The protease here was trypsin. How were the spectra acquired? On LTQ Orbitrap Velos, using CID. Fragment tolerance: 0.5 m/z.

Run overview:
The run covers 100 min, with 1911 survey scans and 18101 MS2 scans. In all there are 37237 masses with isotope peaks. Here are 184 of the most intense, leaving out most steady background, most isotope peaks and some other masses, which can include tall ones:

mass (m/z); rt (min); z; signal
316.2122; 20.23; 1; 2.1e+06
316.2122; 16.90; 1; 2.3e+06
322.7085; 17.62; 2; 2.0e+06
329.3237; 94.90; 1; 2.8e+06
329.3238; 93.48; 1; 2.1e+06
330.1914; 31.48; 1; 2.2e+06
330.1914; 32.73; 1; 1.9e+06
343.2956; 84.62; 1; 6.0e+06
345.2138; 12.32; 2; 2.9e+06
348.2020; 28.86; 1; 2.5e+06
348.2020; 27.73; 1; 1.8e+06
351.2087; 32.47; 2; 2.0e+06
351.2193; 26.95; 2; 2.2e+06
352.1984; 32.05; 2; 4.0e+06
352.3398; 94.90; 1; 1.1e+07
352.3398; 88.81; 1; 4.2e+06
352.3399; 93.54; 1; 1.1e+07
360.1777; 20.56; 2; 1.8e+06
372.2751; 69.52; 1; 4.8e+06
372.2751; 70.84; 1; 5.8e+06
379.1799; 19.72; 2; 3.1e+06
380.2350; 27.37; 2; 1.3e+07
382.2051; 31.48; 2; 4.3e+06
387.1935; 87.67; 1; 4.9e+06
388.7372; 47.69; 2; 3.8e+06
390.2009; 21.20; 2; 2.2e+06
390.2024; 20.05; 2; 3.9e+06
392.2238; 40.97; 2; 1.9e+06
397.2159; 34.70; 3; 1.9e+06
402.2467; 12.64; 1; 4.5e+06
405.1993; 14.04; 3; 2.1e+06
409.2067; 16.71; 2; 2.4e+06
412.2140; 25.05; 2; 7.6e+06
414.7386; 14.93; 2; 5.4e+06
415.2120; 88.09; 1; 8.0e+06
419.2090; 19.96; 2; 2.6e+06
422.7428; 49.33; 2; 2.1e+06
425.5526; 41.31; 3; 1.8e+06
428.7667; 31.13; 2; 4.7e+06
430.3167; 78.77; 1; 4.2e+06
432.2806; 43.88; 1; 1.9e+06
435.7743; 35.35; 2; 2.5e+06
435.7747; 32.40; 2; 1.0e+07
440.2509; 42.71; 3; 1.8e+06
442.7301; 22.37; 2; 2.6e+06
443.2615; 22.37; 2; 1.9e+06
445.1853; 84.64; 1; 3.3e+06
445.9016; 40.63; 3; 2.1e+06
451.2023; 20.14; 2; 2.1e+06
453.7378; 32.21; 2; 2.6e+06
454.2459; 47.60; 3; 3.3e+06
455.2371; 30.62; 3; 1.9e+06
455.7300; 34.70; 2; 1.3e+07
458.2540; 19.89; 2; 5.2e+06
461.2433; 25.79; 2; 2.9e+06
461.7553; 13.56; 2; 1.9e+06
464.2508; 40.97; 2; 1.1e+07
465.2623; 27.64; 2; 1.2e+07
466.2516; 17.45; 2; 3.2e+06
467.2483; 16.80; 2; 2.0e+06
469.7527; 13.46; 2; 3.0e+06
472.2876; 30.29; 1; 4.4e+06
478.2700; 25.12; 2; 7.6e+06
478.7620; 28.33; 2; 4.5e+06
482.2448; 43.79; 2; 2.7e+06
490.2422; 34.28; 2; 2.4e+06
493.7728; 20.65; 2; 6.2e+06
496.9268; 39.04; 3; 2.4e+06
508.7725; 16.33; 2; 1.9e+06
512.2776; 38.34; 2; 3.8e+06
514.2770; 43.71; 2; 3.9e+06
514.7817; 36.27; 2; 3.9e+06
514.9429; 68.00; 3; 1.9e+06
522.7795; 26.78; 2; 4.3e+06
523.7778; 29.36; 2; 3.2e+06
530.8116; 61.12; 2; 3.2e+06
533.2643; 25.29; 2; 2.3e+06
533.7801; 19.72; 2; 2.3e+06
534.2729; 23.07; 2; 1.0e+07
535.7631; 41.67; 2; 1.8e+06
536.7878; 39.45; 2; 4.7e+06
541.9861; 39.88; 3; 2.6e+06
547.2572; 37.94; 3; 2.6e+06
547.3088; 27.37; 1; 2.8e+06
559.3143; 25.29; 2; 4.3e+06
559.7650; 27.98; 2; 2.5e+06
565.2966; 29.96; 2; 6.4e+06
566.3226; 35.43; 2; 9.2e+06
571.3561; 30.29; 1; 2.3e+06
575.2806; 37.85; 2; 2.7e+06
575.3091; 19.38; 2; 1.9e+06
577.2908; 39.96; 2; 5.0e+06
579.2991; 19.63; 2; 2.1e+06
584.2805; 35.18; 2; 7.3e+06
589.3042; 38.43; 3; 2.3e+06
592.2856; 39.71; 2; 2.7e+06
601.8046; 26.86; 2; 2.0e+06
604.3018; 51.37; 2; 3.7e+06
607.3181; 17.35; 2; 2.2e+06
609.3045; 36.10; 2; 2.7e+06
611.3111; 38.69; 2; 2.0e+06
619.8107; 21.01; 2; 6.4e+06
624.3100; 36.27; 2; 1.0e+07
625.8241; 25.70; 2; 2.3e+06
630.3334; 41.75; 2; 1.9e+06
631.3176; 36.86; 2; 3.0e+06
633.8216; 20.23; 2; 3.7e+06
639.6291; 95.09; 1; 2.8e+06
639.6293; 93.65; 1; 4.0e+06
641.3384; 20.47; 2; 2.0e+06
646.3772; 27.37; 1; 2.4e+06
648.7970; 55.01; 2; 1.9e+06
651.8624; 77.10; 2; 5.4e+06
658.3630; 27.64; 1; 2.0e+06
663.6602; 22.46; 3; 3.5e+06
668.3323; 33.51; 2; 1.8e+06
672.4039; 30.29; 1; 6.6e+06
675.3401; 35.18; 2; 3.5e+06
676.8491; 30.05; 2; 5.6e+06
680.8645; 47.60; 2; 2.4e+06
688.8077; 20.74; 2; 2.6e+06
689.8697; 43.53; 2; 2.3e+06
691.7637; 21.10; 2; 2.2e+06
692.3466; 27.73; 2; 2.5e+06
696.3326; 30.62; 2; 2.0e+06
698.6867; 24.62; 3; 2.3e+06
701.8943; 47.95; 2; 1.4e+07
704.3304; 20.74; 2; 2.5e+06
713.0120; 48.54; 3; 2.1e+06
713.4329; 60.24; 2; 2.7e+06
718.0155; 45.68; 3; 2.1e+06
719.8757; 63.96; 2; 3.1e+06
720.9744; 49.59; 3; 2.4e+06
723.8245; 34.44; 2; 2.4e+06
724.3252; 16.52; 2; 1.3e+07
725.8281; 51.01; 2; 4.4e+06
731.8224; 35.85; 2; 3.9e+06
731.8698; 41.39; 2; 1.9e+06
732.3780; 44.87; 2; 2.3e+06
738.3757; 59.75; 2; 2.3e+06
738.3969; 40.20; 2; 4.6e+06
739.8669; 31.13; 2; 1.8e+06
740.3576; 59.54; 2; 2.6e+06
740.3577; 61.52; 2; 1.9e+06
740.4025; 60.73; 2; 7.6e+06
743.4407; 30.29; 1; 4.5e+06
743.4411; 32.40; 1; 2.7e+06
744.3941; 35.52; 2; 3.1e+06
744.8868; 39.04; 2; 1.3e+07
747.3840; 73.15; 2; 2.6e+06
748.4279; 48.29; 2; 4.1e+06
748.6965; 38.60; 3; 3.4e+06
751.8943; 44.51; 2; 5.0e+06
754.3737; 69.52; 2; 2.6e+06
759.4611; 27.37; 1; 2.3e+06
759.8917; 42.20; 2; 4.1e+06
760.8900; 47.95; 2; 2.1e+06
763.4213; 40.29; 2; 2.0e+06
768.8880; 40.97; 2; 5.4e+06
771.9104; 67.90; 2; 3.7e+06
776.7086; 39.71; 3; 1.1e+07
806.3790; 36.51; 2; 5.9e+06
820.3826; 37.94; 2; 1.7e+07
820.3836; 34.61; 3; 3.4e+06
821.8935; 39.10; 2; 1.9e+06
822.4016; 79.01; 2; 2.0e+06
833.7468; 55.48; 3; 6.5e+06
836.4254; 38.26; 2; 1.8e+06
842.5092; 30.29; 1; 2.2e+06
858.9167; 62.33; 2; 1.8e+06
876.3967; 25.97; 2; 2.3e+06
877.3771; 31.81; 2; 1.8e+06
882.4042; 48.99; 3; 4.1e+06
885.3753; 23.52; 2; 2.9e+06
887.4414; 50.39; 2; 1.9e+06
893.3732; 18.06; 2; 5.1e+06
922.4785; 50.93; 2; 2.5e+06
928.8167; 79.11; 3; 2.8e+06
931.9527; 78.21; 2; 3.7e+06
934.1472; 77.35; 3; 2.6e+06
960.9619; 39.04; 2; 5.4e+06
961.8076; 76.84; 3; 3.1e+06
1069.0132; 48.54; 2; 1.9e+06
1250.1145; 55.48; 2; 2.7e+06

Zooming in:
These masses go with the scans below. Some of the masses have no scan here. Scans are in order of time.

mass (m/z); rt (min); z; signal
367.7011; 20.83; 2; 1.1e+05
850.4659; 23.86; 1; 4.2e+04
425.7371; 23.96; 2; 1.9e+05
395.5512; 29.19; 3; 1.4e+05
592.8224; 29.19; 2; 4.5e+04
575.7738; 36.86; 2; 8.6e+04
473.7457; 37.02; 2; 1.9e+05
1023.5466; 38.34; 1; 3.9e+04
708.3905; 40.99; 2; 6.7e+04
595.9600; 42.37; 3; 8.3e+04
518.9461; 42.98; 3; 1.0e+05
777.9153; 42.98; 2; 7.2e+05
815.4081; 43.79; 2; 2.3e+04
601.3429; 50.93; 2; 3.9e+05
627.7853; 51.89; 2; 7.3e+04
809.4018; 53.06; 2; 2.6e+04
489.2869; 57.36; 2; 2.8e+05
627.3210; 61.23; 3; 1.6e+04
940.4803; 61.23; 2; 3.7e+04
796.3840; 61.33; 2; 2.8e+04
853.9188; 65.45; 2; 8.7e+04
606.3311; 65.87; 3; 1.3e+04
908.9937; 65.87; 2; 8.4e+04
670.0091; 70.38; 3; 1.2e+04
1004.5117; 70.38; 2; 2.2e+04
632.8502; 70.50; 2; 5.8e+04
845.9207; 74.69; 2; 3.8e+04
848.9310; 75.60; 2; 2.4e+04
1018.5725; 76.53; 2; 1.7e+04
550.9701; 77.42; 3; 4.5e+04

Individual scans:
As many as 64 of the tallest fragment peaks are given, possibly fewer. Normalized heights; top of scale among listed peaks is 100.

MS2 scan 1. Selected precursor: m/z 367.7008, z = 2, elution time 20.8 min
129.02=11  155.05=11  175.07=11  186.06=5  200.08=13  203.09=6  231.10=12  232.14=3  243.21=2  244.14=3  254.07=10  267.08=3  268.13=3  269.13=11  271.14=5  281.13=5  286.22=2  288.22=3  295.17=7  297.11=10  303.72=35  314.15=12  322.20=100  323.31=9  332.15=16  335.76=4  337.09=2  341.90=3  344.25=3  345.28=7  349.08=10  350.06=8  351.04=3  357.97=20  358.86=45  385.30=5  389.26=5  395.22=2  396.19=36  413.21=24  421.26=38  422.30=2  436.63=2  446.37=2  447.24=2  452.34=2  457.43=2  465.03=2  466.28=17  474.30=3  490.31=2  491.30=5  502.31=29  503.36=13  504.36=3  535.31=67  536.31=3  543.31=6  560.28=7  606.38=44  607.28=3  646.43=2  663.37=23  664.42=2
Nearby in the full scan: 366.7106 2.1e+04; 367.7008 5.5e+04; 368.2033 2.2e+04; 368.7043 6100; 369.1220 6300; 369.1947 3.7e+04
Leading candidate: AGANVFR 0.99
Annotation: 129.02 b2, 175.07 y1, 200.08 b3, 297.11 b4-NH3, 303.72 y5++, 314.15 b4, 322.20 y2, 332.15 y6++, 358.86 precursor-H2O++, 395.22 b5-H2O, 396.19 b5-NH3, 413.21 b5, 421.26 y3, 422.30 y3 M+1, 535.31 y4, 536.31 y4 M+1, 543.31 b6-NH3, 560.28 b6, 606.38 y5, 607.28 y5 M+1, 646.43 y6-NH3, 663.37 y6, 664.42 y6 M+1

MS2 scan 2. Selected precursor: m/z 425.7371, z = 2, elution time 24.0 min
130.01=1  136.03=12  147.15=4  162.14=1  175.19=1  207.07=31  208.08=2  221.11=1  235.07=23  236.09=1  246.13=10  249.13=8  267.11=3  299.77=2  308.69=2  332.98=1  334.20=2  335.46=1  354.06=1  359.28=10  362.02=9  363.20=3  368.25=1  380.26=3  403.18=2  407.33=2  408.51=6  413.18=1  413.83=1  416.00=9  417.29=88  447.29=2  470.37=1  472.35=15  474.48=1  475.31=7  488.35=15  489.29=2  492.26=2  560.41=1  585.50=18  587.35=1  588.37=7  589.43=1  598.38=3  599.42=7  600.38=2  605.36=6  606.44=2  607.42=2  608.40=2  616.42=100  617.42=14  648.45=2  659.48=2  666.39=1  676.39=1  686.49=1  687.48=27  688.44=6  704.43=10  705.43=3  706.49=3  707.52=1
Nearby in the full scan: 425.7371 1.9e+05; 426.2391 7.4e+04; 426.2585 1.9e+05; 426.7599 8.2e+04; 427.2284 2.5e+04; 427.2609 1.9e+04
Leading candidate: YAQELVK 0.99
Annotation: 147.15 y1, 207.07 a2, 235.07 b2, 246.13 y2, 299.77 y5-H2O++, 308.69 y5++, 359.28 y3, 363.20 b3, 475.31 b4-NH3, 488.35 y4, 489.29 y4 M+1, 588.37 b5-NH3, 589.43 b5-NH3 M+1, 598.38 y5-H2O, 599.42 y5-NH3, 600.38 y5-NH3 M+1, 605.36 b5, 606.44 b5 M+1, 616.42 y5, 617.42 y5 M+1, 687.48 y6, 688.44 y6 M+1, 704.43 b6, 705.43 b6 M+1

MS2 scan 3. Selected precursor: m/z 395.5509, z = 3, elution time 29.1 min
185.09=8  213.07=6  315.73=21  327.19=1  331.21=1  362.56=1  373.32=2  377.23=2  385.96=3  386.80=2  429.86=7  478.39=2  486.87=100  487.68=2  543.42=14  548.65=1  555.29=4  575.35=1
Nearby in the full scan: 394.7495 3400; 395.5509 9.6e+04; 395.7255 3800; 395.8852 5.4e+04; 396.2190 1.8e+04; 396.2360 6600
Leading candidate: VLNIDPSDRR 0.99
Annotation: 185.09 a2, 213.07 b2, 315.73 y5++, 373.32 y6++, 429.86 y7++, 486.87 y8++, 543.42 y9++, 555.29 b5

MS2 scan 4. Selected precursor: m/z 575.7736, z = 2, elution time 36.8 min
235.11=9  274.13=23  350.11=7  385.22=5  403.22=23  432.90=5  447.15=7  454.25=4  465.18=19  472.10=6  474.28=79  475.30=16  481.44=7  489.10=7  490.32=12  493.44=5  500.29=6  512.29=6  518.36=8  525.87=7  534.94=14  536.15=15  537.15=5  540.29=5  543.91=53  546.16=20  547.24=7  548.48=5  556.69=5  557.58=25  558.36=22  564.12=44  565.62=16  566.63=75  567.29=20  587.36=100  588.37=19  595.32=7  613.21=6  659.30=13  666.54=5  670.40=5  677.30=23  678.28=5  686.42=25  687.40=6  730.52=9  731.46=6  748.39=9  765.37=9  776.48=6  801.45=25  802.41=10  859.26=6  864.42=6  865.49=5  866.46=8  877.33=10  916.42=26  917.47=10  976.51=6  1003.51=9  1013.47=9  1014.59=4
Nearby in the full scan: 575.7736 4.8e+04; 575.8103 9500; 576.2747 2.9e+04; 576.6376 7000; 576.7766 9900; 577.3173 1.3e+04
Leading candidate: M(ox)SDDVIAEVR 0.99
Annotation: 235.11 b2, 274.13 y2, 350.11 b3, 385.22 y3-H2O, 403.22 y3, 447.15 b4-H2O, 465.18 b4, 474.28 y4, 475.30 y4 M+1, 536.15 a5, 546.16 b5-H2O, 547.24 b5-H2O M+1, 564.12 b5, 566.63 precursor-H2O++, 587.36 y5, 588.37 y5 M+1, 659.30 b6-H2O, 677.30 b6, 678.28 b6 M+1, 686.42 y6, 687.40 y6 M+1, 748.39 b7, 801.45 y7, 802.41 y7 M+1, 859.26 b8-H2O, 877.33 b8, 916.42 y8, 917.47 y8 M+1, 976.51 b9, 1003.51 y9

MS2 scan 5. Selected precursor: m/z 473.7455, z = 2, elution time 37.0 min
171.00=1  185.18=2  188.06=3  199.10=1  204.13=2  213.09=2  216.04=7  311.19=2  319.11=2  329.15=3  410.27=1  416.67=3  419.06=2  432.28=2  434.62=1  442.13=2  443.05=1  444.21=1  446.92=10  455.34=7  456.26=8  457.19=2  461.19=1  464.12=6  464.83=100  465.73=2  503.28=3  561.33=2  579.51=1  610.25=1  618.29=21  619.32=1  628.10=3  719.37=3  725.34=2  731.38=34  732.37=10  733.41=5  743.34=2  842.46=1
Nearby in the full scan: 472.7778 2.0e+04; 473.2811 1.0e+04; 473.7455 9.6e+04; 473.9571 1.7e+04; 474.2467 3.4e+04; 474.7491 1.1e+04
Leading candidate: QSLDAIDGK 0.95
Annotation: 188.06 a2, 216.04 b2, 329.15 b3, 464.83 precursor-H2O++, 503.28 y5, 618.29 y6, 619.32 y6 M+1, 731.38 y7, 732.37 y7 M+1

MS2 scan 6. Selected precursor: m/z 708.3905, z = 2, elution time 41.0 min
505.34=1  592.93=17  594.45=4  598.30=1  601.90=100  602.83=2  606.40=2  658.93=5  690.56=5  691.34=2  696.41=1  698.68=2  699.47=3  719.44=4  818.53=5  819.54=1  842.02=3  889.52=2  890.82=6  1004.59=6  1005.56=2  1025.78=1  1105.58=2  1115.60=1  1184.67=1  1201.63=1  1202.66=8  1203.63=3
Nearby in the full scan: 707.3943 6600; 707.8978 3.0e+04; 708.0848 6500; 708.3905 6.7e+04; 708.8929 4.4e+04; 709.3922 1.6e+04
Leading candidate: no reliable match

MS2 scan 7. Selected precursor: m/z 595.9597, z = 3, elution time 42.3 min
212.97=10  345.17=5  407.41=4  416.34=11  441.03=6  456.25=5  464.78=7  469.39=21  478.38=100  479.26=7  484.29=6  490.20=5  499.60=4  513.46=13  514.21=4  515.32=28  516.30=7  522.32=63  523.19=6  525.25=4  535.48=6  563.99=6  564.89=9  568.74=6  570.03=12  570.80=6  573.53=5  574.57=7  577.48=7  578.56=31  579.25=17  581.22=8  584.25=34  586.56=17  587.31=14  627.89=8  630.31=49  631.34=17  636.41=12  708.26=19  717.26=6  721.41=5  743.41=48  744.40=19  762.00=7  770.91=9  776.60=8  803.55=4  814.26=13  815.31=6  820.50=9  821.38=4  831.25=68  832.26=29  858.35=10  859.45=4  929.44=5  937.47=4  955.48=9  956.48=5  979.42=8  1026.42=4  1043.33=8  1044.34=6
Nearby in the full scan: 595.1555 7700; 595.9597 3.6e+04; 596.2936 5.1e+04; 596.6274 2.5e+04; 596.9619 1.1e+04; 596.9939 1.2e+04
Leading candidate: YATHDENPDLDGIVVK 0.99
Annotation: 345.17 y3, 416.34 b7++, 464.78 b8++, 469.39 y9-H2O++, 478.38 y9++, 515.32 y5, 516.30 y5 M+1, 522.32 b9++, 578.56 b10++, 630.31 y6, 631.34 y6 M+1, 636.41 b11++, 717.26 b6, 721.41 b13++, 743.41 y7, 744.40 y7 M+1, 770.91 b14++, 814.26 b7-NH3, 815.31 b7-NH3 M+1, 820.50 b15++, 831.25 b7, 832.26 b7 M+1, 858.35 y8, 859.45 y8 M+1, 937.47 y9-H2O, 955.48 y9, 956.48 y9 M+1, 1043.33 b9, 1044.34 b9 M+1

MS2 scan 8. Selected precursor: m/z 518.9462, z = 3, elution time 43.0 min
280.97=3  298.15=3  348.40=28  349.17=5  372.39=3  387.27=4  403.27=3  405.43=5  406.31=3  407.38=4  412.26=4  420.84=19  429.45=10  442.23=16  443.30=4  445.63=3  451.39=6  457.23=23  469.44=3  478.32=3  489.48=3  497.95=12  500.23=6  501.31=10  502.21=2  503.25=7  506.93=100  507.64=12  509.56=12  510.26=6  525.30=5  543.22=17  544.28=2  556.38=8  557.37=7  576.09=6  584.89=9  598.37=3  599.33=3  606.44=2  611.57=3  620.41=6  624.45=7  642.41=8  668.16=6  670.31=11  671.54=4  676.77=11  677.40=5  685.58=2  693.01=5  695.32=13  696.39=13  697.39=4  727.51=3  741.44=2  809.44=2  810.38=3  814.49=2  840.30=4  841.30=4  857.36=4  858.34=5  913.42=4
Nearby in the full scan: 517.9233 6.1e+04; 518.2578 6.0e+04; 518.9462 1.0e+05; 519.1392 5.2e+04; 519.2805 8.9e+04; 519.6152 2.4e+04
Leading candidate: TTLAGVVN(deam)GANNPGIR 0.95
Annotation: 298.15 b3-H2O, 387.27 b4, 442.23 y4, 457.23 y9++, 506.93 y10++, 525.30 b6-H2O, 543.22 b6, 544.28 b6 M+1, 584.89 y12++, 642.41 b7, 670.31 y6, 676.77 y14++, 741.44 y7, 814.49 b9, 913.42 y9

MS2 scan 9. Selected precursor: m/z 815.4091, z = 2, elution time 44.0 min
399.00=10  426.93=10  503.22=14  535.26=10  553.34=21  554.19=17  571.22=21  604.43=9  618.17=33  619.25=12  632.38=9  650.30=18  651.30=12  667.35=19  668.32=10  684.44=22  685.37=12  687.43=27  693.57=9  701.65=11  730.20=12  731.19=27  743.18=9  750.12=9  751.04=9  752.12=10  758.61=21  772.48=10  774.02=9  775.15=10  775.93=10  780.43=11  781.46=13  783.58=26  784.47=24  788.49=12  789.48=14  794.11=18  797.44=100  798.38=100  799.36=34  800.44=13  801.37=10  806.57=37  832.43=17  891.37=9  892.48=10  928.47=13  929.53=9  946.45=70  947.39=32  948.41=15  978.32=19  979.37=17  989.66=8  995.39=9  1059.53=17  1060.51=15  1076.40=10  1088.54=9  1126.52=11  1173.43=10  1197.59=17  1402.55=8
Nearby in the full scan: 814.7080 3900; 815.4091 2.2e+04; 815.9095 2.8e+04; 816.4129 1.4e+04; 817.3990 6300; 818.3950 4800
Leading candidate: INDNNINTIDDLQK 0.99
Annotation: 503.22 y4, 571.22 b5, 618.17 y5, 619.25 y5 M+1, 667.35 b6-NH3, 668.32 b6-NH3 M+1, 684.44 b6, 685.37 b6 M+1, 780.43 b7-H2O, 798.38 b7, 799.36 b7 M+1, 806.57 precursor-H2O++, 832.43 y7, 928.47 y8-H2O, 929.53 y8-H2O M+1, 946.45 y8, 947.39 y8 M+1, 995.39 b9-NH3, 1059.53 y9, 1402.55 y12

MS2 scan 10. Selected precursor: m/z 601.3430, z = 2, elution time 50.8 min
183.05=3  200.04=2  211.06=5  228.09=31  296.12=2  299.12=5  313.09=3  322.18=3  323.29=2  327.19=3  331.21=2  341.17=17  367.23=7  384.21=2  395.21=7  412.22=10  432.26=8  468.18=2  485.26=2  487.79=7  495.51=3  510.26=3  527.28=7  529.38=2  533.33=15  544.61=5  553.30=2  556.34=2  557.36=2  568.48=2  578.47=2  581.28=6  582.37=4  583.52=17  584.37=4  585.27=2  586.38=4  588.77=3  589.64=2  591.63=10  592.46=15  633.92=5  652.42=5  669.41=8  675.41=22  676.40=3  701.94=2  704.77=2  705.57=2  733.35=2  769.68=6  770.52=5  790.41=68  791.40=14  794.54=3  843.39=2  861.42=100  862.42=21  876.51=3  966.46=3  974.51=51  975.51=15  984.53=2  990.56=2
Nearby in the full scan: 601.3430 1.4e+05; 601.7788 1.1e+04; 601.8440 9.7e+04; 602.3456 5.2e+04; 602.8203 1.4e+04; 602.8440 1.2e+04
Leading candidate: LNIADAATTIAK 0.99
Annotation: 211.06 b2-NH3, 228.09 b2, 331.21 y3, 341.17 b3, 384.21 a4, 395.21 b4-NH3, 412.22 b4, 432.26 y4, 487.79 y10++, 510.26 b5-NH3, 527.28 b5, 533.33 y5, 581.28 b6-NH3, 586.38 y6-H2O, 592.46 precursor-H2O++, 669.41 b7, 675.41 y7, 676.40 y7 M+1, 790.41 y8, 791.40 y8 M+1, 861.42 y9, 862.42 y9 M+1, 966.46 b10-H2O, 974.51 y10, 975.51 y10 M+1, 984.53 b10

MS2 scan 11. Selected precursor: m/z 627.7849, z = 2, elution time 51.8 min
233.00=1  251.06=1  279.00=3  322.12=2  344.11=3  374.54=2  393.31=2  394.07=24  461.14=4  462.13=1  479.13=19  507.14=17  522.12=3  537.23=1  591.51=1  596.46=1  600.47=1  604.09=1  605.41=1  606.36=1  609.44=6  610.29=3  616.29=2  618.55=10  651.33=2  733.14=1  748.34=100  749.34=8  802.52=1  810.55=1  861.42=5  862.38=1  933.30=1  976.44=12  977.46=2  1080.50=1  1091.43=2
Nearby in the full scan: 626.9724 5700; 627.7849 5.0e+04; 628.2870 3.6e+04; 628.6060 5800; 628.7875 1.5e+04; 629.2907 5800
Leading candidate: YDDLPEEAFR 0.99
Annotation: 279.00 b2, 322.12 y2, 374.54 y6++, 393.31 y3, 394.07 b3, 479.13 a4, 507.14 b4, 522.12 y4, 618.55 precursor-H2O++, 651.33 y5, 748.34 y6, 749.34 y6 M+1, 861.42 y7, 933.30 b8, 976.44 y8, 977.46 y8 M+1

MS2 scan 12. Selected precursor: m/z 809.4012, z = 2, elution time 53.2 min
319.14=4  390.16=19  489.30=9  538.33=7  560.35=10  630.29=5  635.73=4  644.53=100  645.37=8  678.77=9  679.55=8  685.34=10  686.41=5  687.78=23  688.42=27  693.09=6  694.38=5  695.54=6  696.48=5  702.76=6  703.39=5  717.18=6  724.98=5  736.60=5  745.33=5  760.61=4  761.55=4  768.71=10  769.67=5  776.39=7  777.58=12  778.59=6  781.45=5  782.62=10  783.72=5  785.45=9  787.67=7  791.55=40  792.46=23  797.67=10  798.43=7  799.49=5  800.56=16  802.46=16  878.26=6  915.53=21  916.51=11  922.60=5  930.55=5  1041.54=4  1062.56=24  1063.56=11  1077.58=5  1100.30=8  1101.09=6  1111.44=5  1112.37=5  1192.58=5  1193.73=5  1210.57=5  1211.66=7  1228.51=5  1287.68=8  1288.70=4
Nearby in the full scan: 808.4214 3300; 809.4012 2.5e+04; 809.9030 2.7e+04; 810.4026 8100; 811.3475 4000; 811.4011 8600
Leading candidate: ENSPGAFLNQAVAGSR 0.99
Annotation: 319.14 y3, 390.16 y4, 489.30 y5, 538.33 b6-H2O, 560.35 y6, 644.53 y13++, 685.34 b7-H2O, 687.78 y14++, 688.42 y7, 703.39 b7, 785.45 y8-NH3, 800.56 precursor-H2O++, 802.46 y8, 915.53 y9, 916.51 y9 M+1, 930.55 b9, 1041.54 b10-NH3, 1062.56 y10, 1063.56 y10 M+1, 1210.57 b12-H2O, 1211.66 b12-NH3, 1228.51 b12, 1287.68 y13, 1288.70 y13 M+1

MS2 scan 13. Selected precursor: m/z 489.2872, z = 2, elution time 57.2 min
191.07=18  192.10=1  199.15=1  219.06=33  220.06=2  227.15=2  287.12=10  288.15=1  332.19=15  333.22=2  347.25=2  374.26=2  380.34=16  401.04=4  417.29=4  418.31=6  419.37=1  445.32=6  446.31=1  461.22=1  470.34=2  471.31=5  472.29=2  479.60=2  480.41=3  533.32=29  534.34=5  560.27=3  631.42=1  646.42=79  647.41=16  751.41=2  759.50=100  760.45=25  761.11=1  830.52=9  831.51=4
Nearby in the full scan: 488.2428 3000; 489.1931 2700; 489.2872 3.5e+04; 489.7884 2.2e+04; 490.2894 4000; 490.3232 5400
Leading candidate: M(ox)ALLSSVLK 0.98
Annotation: 191.07 a2, 219.06 b2, 332.19 b3, 380.34 y7++, 417.29 a4, 445.32 b4, 480.41 precursor-H2O++, 533.32 y5, 534.34 y5 M+1, 646.42 y6, 647.41 y6 M+1, 759.50 y7, 760.45 y7 M+1, 830.52 y8, 831.51 b8

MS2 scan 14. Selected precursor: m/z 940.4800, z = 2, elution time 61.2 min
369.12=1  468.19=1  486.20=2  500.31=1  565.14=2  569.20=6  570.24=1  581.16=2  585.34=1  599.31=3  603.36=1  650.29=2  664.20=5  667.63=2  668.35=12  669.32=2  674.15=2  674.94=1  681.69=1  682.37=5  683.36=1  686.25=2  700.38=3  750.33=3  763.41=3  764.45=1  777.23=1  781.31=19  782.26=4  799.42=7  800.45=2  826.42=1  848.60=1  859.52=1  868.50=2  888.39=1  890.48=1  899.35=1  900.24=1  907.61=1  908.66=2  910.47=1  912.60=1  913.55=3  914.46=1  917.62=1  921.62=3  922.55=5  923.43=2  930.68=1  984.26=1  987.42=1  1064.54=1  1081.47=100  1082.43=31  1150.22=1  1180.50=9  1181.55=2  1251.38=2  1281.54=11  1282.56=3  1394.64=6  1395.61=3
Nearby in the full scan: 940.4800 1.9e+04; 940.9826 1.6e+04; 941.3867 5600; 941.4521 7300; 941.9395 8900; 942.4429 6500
Leading candidate: VTDAVITVPAYFNDAQR 0.99
Annotation: 486.20 b5, 599.31 b6, 682.37 b7-H2O, 683.36 b7-H2O M+1, 700.38 b7, 750.33 y6, 781.31 b8-H2O, 782.26 b8-H2O M+1, 799.42 b8, 800.45 b8 M+1, 913.55 y7, 914.46 y7 M+1, 1081.47 y9, 1082.43 y9 M+1, 1180.50 y10, 1181.55 y10 M+1, 1281.54 y11, 1282.56 y11 M+1, 1394.64 y12, 1395.61 y12 M+1

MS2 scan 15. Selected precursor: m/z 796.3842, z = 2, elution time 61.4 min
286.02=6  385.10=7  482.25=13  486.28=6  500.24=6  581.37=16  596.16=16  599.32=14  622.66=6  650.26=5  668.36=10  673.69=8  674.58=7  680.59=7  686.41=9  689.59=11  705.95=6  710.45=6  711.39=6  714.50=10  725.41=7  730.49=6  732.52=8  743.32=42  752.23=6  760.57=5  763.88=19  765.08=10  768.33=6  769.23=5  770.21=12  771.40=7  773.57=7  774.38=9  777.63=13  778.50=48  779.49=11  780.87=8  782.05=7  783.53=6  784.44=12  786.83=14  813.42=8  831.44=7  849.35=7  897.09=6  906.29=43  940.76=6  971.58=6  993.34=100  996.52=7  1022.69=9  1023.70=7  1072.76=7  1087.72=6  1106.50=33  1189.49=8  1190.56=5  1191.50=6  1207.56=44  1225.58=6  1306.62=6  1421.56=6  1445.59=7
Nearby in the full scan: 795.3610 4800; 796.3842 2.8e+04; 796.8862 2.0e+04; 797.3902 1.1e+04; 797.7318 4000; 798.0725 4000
Leading candidate: AVDVTLSYFNDGYK 0.99
Annotation: 286.02 b3, 385.10 b4, 482.25 y4, 486.28 b5, 581.37 b6-H2O, 596.16 y5, 599.32 b6, 668.36 b7-H2O, 686.41 b7, 743.32 y6, 831.44 b8-H2O, 849.35 b8, 906.29 y7, 993.34 y8, 996.52 b9, 1106.50 y9, 1189.49 y10-H2O, 1207.56 y10, 1225.58 b11, 1306.62 y11, 1421.56 y12, 1445.59 b13

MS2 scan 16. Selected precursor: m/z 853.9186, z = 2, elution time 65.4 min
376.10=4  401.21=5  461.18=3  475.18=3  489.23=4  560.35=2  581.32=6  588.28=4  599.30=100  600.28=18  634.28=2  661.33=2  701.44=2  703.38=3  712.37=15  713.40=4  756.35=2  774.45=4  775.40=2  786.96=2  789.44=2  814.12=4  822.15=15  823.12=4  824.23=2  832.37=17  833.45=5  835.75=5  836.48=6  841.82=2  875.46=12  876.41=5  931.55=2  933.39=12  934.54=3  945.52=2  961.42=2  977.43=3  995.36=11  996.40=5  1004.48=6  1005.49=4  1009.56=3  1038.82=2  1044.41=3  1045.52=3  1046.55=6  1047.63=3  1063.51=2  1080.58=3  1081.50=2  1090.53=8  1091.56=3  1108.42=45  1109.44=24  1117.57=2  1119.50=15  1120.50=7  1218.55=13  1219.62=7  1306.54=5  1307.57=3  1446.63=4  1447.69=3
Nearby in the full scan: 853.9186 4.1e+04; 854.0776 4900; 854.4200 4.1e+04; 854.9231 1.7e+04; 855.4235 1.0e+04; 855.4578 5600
Leading candidate: LM(ox)DIVDEYIPTPER 0.99
Annotation: 376.10 b3, 401.21 y3, 461.18 a4, 489.23 b4, 581.32 y5-H2O, 588.28 b5, 599.30 y5, 600.28 y5 M+1, 703.38 b6, 712.37 y6, 713.40 y6 M+1, 832.37 b7, 833.45 b7 M+1, 875.46 y7, 876.41 y7 M+1, 977.43 b8-H2O, 995.36 b8, 996.40 b8 M+1, 1004.48 y8, 1005.49 y8 M+1, 1080.58 a9, 1090.53 b9-H2O, 1091.56 b9-H2O M+1, 1108.42 b9, 1109.44 b9 M+1, 1119.50 y9, 1120.50 y9 M+1, 1218.55 y10, 1219.62 y10 M+1, 1306.54 b11, 1307.57 b11 M+1, 1446.63 y12, 1447.69 y12 M+1

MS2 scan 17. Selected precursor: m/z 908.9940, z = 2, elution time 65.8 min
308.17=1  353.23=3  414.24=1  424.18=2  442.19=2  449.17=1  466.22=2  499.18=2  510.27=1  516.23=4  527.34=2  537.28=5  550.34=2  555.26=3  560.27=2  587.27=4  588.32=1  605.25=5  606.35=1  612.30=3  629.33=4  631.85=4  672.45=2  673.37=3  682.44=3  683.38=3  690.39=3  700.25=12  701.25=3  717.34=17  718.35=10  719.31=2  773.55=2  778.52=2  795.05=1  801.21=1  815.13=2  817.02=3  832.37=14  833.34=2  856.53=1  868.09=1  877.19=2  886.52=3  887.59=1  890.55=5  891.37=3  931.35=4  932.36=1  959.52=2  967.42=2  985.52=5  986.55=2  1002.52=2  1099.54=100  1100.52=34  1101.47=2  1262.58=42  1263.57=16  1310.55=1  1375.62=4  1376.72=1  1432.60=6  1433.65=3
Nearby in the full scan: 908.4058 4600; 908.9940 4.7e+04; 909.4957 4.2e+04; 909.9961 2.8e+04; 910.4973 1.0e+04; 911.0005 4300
Leading candidate: IASLGIYPAVDPLGSTSR 0.99
Annotation: 442.19 b5, 537.28 b6-H2O, 555.26 b6, 631.85 y12++, 690.39 a7, 700.25 b7-H2O or y7-NH3, 717.34 y7, 718.35 b7, 719.31 b7 M+1, 773.55 y15++, 817.02 y16++, 832.37 y8, 833.34 y8 M+1, 886.52 b9, 887.59 b9 M+1, 931.35 y9, 932.36 y9 M+1, 967.42 b10-H2O, 985.52 b10, 986.55 b10 M+1, 1002.52 y10, 1099.54 y11, 1262.58 y12, 1263.57 y12 M+1, 1375.62 y13, 1376.72 y13 M+1, 1432.60 y14, 1433.65 y14 M+1

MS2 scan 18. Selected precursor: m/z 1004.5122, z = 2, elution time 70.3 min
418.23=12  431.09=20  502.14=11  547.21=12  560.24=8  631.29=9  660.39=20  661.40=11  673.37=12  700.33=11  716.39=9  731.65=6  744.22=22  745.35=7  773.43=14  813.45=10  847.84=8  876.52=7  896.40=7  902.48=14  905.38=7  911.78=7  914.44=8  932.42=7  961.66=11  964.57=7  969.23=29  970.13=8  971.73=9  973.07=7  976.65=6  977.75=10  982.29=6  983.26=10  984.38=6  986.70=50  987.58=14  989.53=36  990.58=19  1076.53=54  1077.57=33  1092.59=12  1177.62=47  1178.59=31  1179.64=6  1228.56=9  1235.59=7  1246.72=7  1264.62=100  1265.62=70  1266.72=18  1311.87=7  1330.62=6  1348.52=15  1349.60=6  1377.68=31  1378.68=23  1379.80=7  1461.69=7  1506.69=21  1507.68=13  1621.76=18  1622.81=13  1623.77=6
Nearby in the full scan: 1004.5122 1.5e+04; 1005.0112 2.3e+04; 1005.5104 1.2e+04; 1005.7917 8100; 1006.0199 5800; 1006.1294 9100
Leading candidate: APAFDELSTSSEILETGIK 0.99
Annotation: 418.23 y4, 502.14 b5, 547.21 y5, 631.29 b6, 660.39 y6, 661.40 y6 M+1, 716.39 a7, 744.22 b7, 745.35 b7 M+1, 773.43 y7, 813.45 b8-H2O, 902.48 y8, 914.44 b9-H2O, 932.42 b9, 969.23 y18++, 989.53 y9, 990.58 y9 M+1, 1076.53 y10, 1077.57 y10 M+1, 1177.62 y11, 1178.59 y11 M+1, 1235.59 b12, 1246.72 y12-H2O, 1264.62 y12, 1265.62 y12 M+1, 1330.62 b13-H2O, 1348.52 b13, 1349.60 b13 M+1, 1377.68 y13, 1378.68 y13 M+1, 1461.69 b14, 1506.69 y14, 1507.68 y14 M+1, 1621.76 y15, 1622.81 y15 M+1

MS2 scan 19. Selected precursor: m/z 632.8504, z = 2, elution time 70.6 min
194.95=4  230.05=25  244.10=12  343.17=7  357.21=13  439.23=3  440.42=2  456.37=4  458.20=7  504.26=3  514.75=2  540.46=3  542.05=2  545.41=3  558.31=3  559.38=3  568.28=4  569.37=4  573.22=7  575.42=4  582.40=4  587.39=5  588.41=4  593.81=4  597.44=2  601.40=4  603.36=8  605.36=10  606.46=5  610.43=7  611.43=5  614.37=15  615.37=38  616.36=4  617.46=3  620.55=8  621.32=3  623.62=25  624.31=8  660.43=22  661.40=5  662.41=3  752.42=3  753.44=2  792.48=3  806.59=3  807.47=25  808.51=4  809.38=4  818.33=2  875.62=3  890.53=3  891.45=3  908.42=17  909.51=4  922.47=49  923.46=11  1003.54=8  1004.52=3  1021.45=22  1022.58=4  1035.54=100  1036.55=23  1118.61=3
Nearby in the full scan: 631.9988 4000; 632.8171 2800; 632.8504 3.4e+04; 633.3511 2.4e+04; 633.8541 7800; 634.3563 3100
Leading candidate: TQLDFGFVLPK 0.99
Annotation: 230.05 b2, 244.10 y2, 343.17 b3, 357.21 y3, 439.23 y4-NH3, 456.37 y4, 458.20 b4, 582.40 y10++, 603.36 y5, 605.36 b5, 606.46 b5 M+1, 623.62 precursor-H2O++, 660.43 y6, 661.40 y6 M+1, 807.47 y7, 808.51 y7 M+1, 809.38 b7, 908.42 b8, 909.51 b8 M+1, 922.47 y8, 923.46 y8 M+1, 1003.54 b9-H2O, 1021.45 b9, 1022.58 b9 M+1, 1035.54 y9, 1036.55 y9 M+1, 1118.61 b10

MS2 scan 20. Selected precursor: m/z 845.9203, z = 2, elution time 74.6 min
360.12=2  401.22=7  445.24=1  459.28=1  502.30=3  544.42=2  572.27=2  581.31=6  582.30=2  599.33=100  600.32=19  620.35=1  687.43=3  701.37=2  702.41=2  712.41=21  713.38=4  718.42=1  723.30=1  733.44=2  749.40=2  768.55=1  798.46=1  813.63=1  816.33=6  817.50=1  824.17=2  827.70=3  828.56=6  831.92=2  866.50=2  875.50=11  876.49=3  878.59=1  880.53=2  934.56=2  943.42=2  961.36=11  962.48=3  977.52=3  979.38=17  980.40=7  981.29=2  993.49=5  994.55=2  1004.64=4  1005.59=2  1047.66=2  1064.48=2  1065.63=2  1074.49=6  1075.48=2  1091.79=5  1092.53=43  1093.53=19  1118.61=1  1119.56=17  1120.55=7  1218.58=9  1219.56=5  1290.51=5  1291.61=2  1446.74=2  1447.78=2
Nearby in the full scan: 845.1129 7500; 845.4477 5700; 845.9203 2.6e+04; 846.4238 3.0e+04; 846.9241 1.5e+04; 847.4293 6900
Compared with scan 16, this peptide measures about 16.00 Da lighter. The peaks in common include that scan's y3, y5, y6, y7, y8, y9 and y10. Moved by the same mass: scan 16's b3 to 360.12, b5 to 572.27, b6 to 687.43, b7 to 816.33, b8 to 979.38.
Leading candidate: LMDIVDEYIPTPER 0.99
Annotation: 360.12 b3, 401.22 y3, 502.30 y4, 572.27 b5, 581.31 y5-H2O, 599.33 y5, 600.32 y5 M+1, 687.43 b6, 712.41 y6, 713.38 y6 M+1, 816.33 b7, 817.50 b7 M+1, 875.50 y7, 876.49 y7 M+1, 961.36 b8-H2O, 962.48 b8-H2O M+1, 979.38 b8, 980.40 b8 M+1, 1004.64 y8, 1005.59 y8 M+1, 1064.48 a9, 1074.49 b9-H2O, 1075.48 b9-H2O M+1, 1092.53 b9, 1093.53 b9 M+1, 1119.56 y9, 1120.55 y9 M+1, 1218.58 y10, 1219.56 y10 M+1, 1290.51 b11, 1291.61 b11 M+1

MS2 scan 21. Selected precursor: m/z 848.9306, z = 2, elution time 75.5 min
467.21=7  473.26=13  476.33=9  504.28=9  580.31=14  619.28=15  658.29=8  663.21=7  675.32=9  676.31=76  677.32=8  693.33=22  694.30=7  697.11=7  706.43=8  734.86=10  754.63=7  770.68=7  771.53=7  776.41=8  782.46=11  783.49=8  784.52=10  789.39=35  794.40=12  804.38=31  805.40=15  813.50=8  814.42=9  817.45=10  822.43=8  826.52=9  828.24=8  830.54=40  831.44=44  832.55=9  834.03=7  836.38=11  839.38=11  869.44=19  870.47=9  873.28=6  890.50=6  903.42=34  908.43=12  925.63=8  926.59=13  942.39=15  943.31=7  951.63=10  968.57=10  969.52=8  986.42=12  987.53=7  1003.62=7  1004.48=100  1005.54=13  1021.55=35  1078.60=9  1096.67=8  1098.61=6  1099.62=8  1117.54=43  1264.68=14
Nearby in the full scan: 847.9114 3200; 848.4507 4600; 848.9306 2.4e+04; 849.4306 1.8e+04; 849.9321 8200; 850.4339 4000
Leading candidate: GIDFFITNIGDGTAQK 0.99
Annotation: 504.28 y5, 580.31 b5, 619.28 y6, 658.29 y7-H2O, 675.32 b6-H2O, 676.31 y7, 677.32 y7 M+1, 693.33 b6, 694.30 b6 M+1, 706.43 y13++, 776.41 b7-H2O, 789.39 y8, 794.40 b7, 890.50 b8-H2O, 903.42 y9, 908.43 b8, 1003.62 b9-H2O, 1004.48 y10, 1005.54 y10 M+1, 1021.55 b9, 1078.60 b10, 1099.62 y11-H2O, 1117.54 y11, 1264.68 y12

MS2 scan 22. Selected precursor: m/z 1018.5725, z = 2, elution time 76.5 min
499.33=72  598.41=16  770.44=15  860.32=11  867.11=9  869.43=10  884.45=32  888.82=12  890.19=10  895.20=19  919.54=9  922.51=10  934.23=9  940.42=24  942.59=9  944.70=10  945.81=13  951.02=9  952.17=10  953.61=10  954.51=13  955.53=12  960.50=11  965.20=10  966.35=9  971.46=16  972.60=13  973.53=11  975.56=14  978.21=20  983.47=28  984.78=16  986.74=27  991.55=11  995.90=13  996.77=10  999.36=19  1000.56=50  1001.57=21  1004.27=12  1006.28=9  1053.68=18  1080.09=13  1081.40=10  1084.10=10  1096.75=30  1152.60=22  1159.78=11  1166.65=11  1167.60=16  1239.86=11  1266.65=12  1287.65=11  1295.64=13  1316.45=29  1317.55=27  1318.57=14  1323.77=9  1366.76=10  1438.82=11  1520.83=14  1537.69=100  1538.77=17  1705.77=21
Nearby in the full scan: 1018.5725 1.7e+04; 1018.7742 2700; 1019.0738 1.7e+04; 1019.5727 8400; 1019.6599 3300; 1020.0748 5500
Leading candidate: TAVVEGLAQAIVNGDVPAAIK 0.99
Annotation: 499.33 y5, 598.41 y6, 770.44 y8, 869.43 b9, 884.45 y9, 922.51 b10-H2O, 940.42 b10, 983.47 y10, 1053.68 b11, 1152.60 b12, 1167.60 y12, 1266.65 b13, 1295.64 y13, 1323.77 b14, 1366.76 y14, 1438.82 b15, 1520.83 b16-NH3, 1537.69 b16, 1538.77 b16 M+1, 1705.77 b18

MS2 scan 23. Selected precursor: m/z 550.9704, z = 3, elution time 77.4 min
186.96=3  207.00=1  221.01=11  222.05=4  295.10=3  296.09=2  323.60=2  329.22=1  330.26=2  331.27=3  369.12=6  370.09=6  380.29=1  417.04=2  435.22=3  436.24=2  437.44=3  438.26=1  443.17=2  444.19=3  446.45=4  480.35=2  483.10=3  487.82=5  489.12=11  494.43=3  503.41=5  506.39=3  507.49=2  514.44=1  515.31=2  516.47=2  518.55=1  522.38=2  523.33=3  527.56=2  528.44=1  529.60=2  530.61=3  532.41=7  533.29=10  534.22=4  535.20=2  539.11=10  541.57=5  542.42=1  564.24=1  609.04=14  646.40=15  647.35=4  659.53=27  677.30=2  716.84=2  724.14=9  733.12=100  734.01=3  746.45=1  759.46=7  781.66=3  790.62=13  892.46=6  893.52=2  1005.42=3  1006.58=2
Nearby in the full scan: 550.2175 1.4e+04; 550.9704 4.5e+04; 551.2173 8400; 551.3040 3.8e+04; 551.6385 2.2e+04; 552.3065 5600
Leading candidate: ADFTEISKIVTDLAK 0.99
Annotation: 186.96 b2, 331.27 y3, 435.22 b4, 487.82 y9++, 489.12 y13+++, 503.41 b9++, 609.04 y11++, 646.40 y6, 647.35 y6 M+1, 659.53 y12++, 677.30 b6, 724.14 y13-H2O++, 733.12 y13++, 759.46 y7, 790.62 y14++, 892.46 b8, 893.52 b8 M+1, 1005.42 b9, 1006.58 b9 M+1

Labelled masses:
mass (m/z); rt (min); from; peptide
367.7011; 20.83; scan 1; AGANVFR
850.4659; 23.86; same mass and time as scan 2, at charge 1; YAQELVK
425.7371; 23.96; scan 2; YAQELVK
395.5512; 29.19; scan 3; VLNIDPSDRR
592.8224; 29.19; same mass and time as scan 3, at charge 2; VLNIDPSDRR
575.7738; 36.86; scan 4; M(ox)SDDVIAEVR
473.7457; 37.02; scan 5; QSLDAIDGK
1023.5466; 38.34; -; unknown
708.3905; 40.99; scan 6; unknown
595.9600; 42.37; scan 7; YATHDENPDLDGIVVK
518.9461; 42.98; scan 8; TTLAGVVN(deam)GANNPGIR
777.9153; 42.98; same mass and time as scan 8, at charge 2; TTLAGVVN(deam)GANNPGIR
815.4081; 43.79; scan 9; INDNNINTIDDLQK
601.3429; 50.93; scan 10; LNIADAATTIAK
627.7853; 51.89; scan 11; YDDLPEEAFR
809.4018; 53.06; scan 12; ENSPGAFLNQAVAGSR
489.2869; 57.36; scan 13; M(ox)ALLSSVLK
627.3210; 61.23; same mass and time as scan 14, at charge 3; VTDAVITVPAYFNDAQR
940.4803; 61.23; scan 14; VTDAVITVPAYFNDAQR
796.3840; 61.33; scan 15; AVDVTLSYFNDGYK
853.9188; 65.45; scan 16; LM(ox)DIVDEYIPTPER
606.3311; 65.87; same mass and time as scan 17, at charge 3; IASLGIYPAVDPLGSTSR
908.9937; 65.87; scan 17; IASLGIYPAVDPLGSTSR
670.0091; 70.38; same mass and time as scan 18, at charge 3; APAFDELSTSSEILETGIK
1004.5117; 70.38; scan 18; APAFDELSTSSEILETGIK
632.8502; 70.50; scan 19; TQLDFGFVLPK
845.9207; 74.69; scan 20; LMDIVDEYIPTPER
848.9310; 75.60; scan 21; GIDFFITNIGDGTAQK
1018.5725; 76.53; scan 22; TAVVEGLAQAIVNGDVPAAIK
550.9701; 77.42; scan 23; ADFTEISKIVTDLAK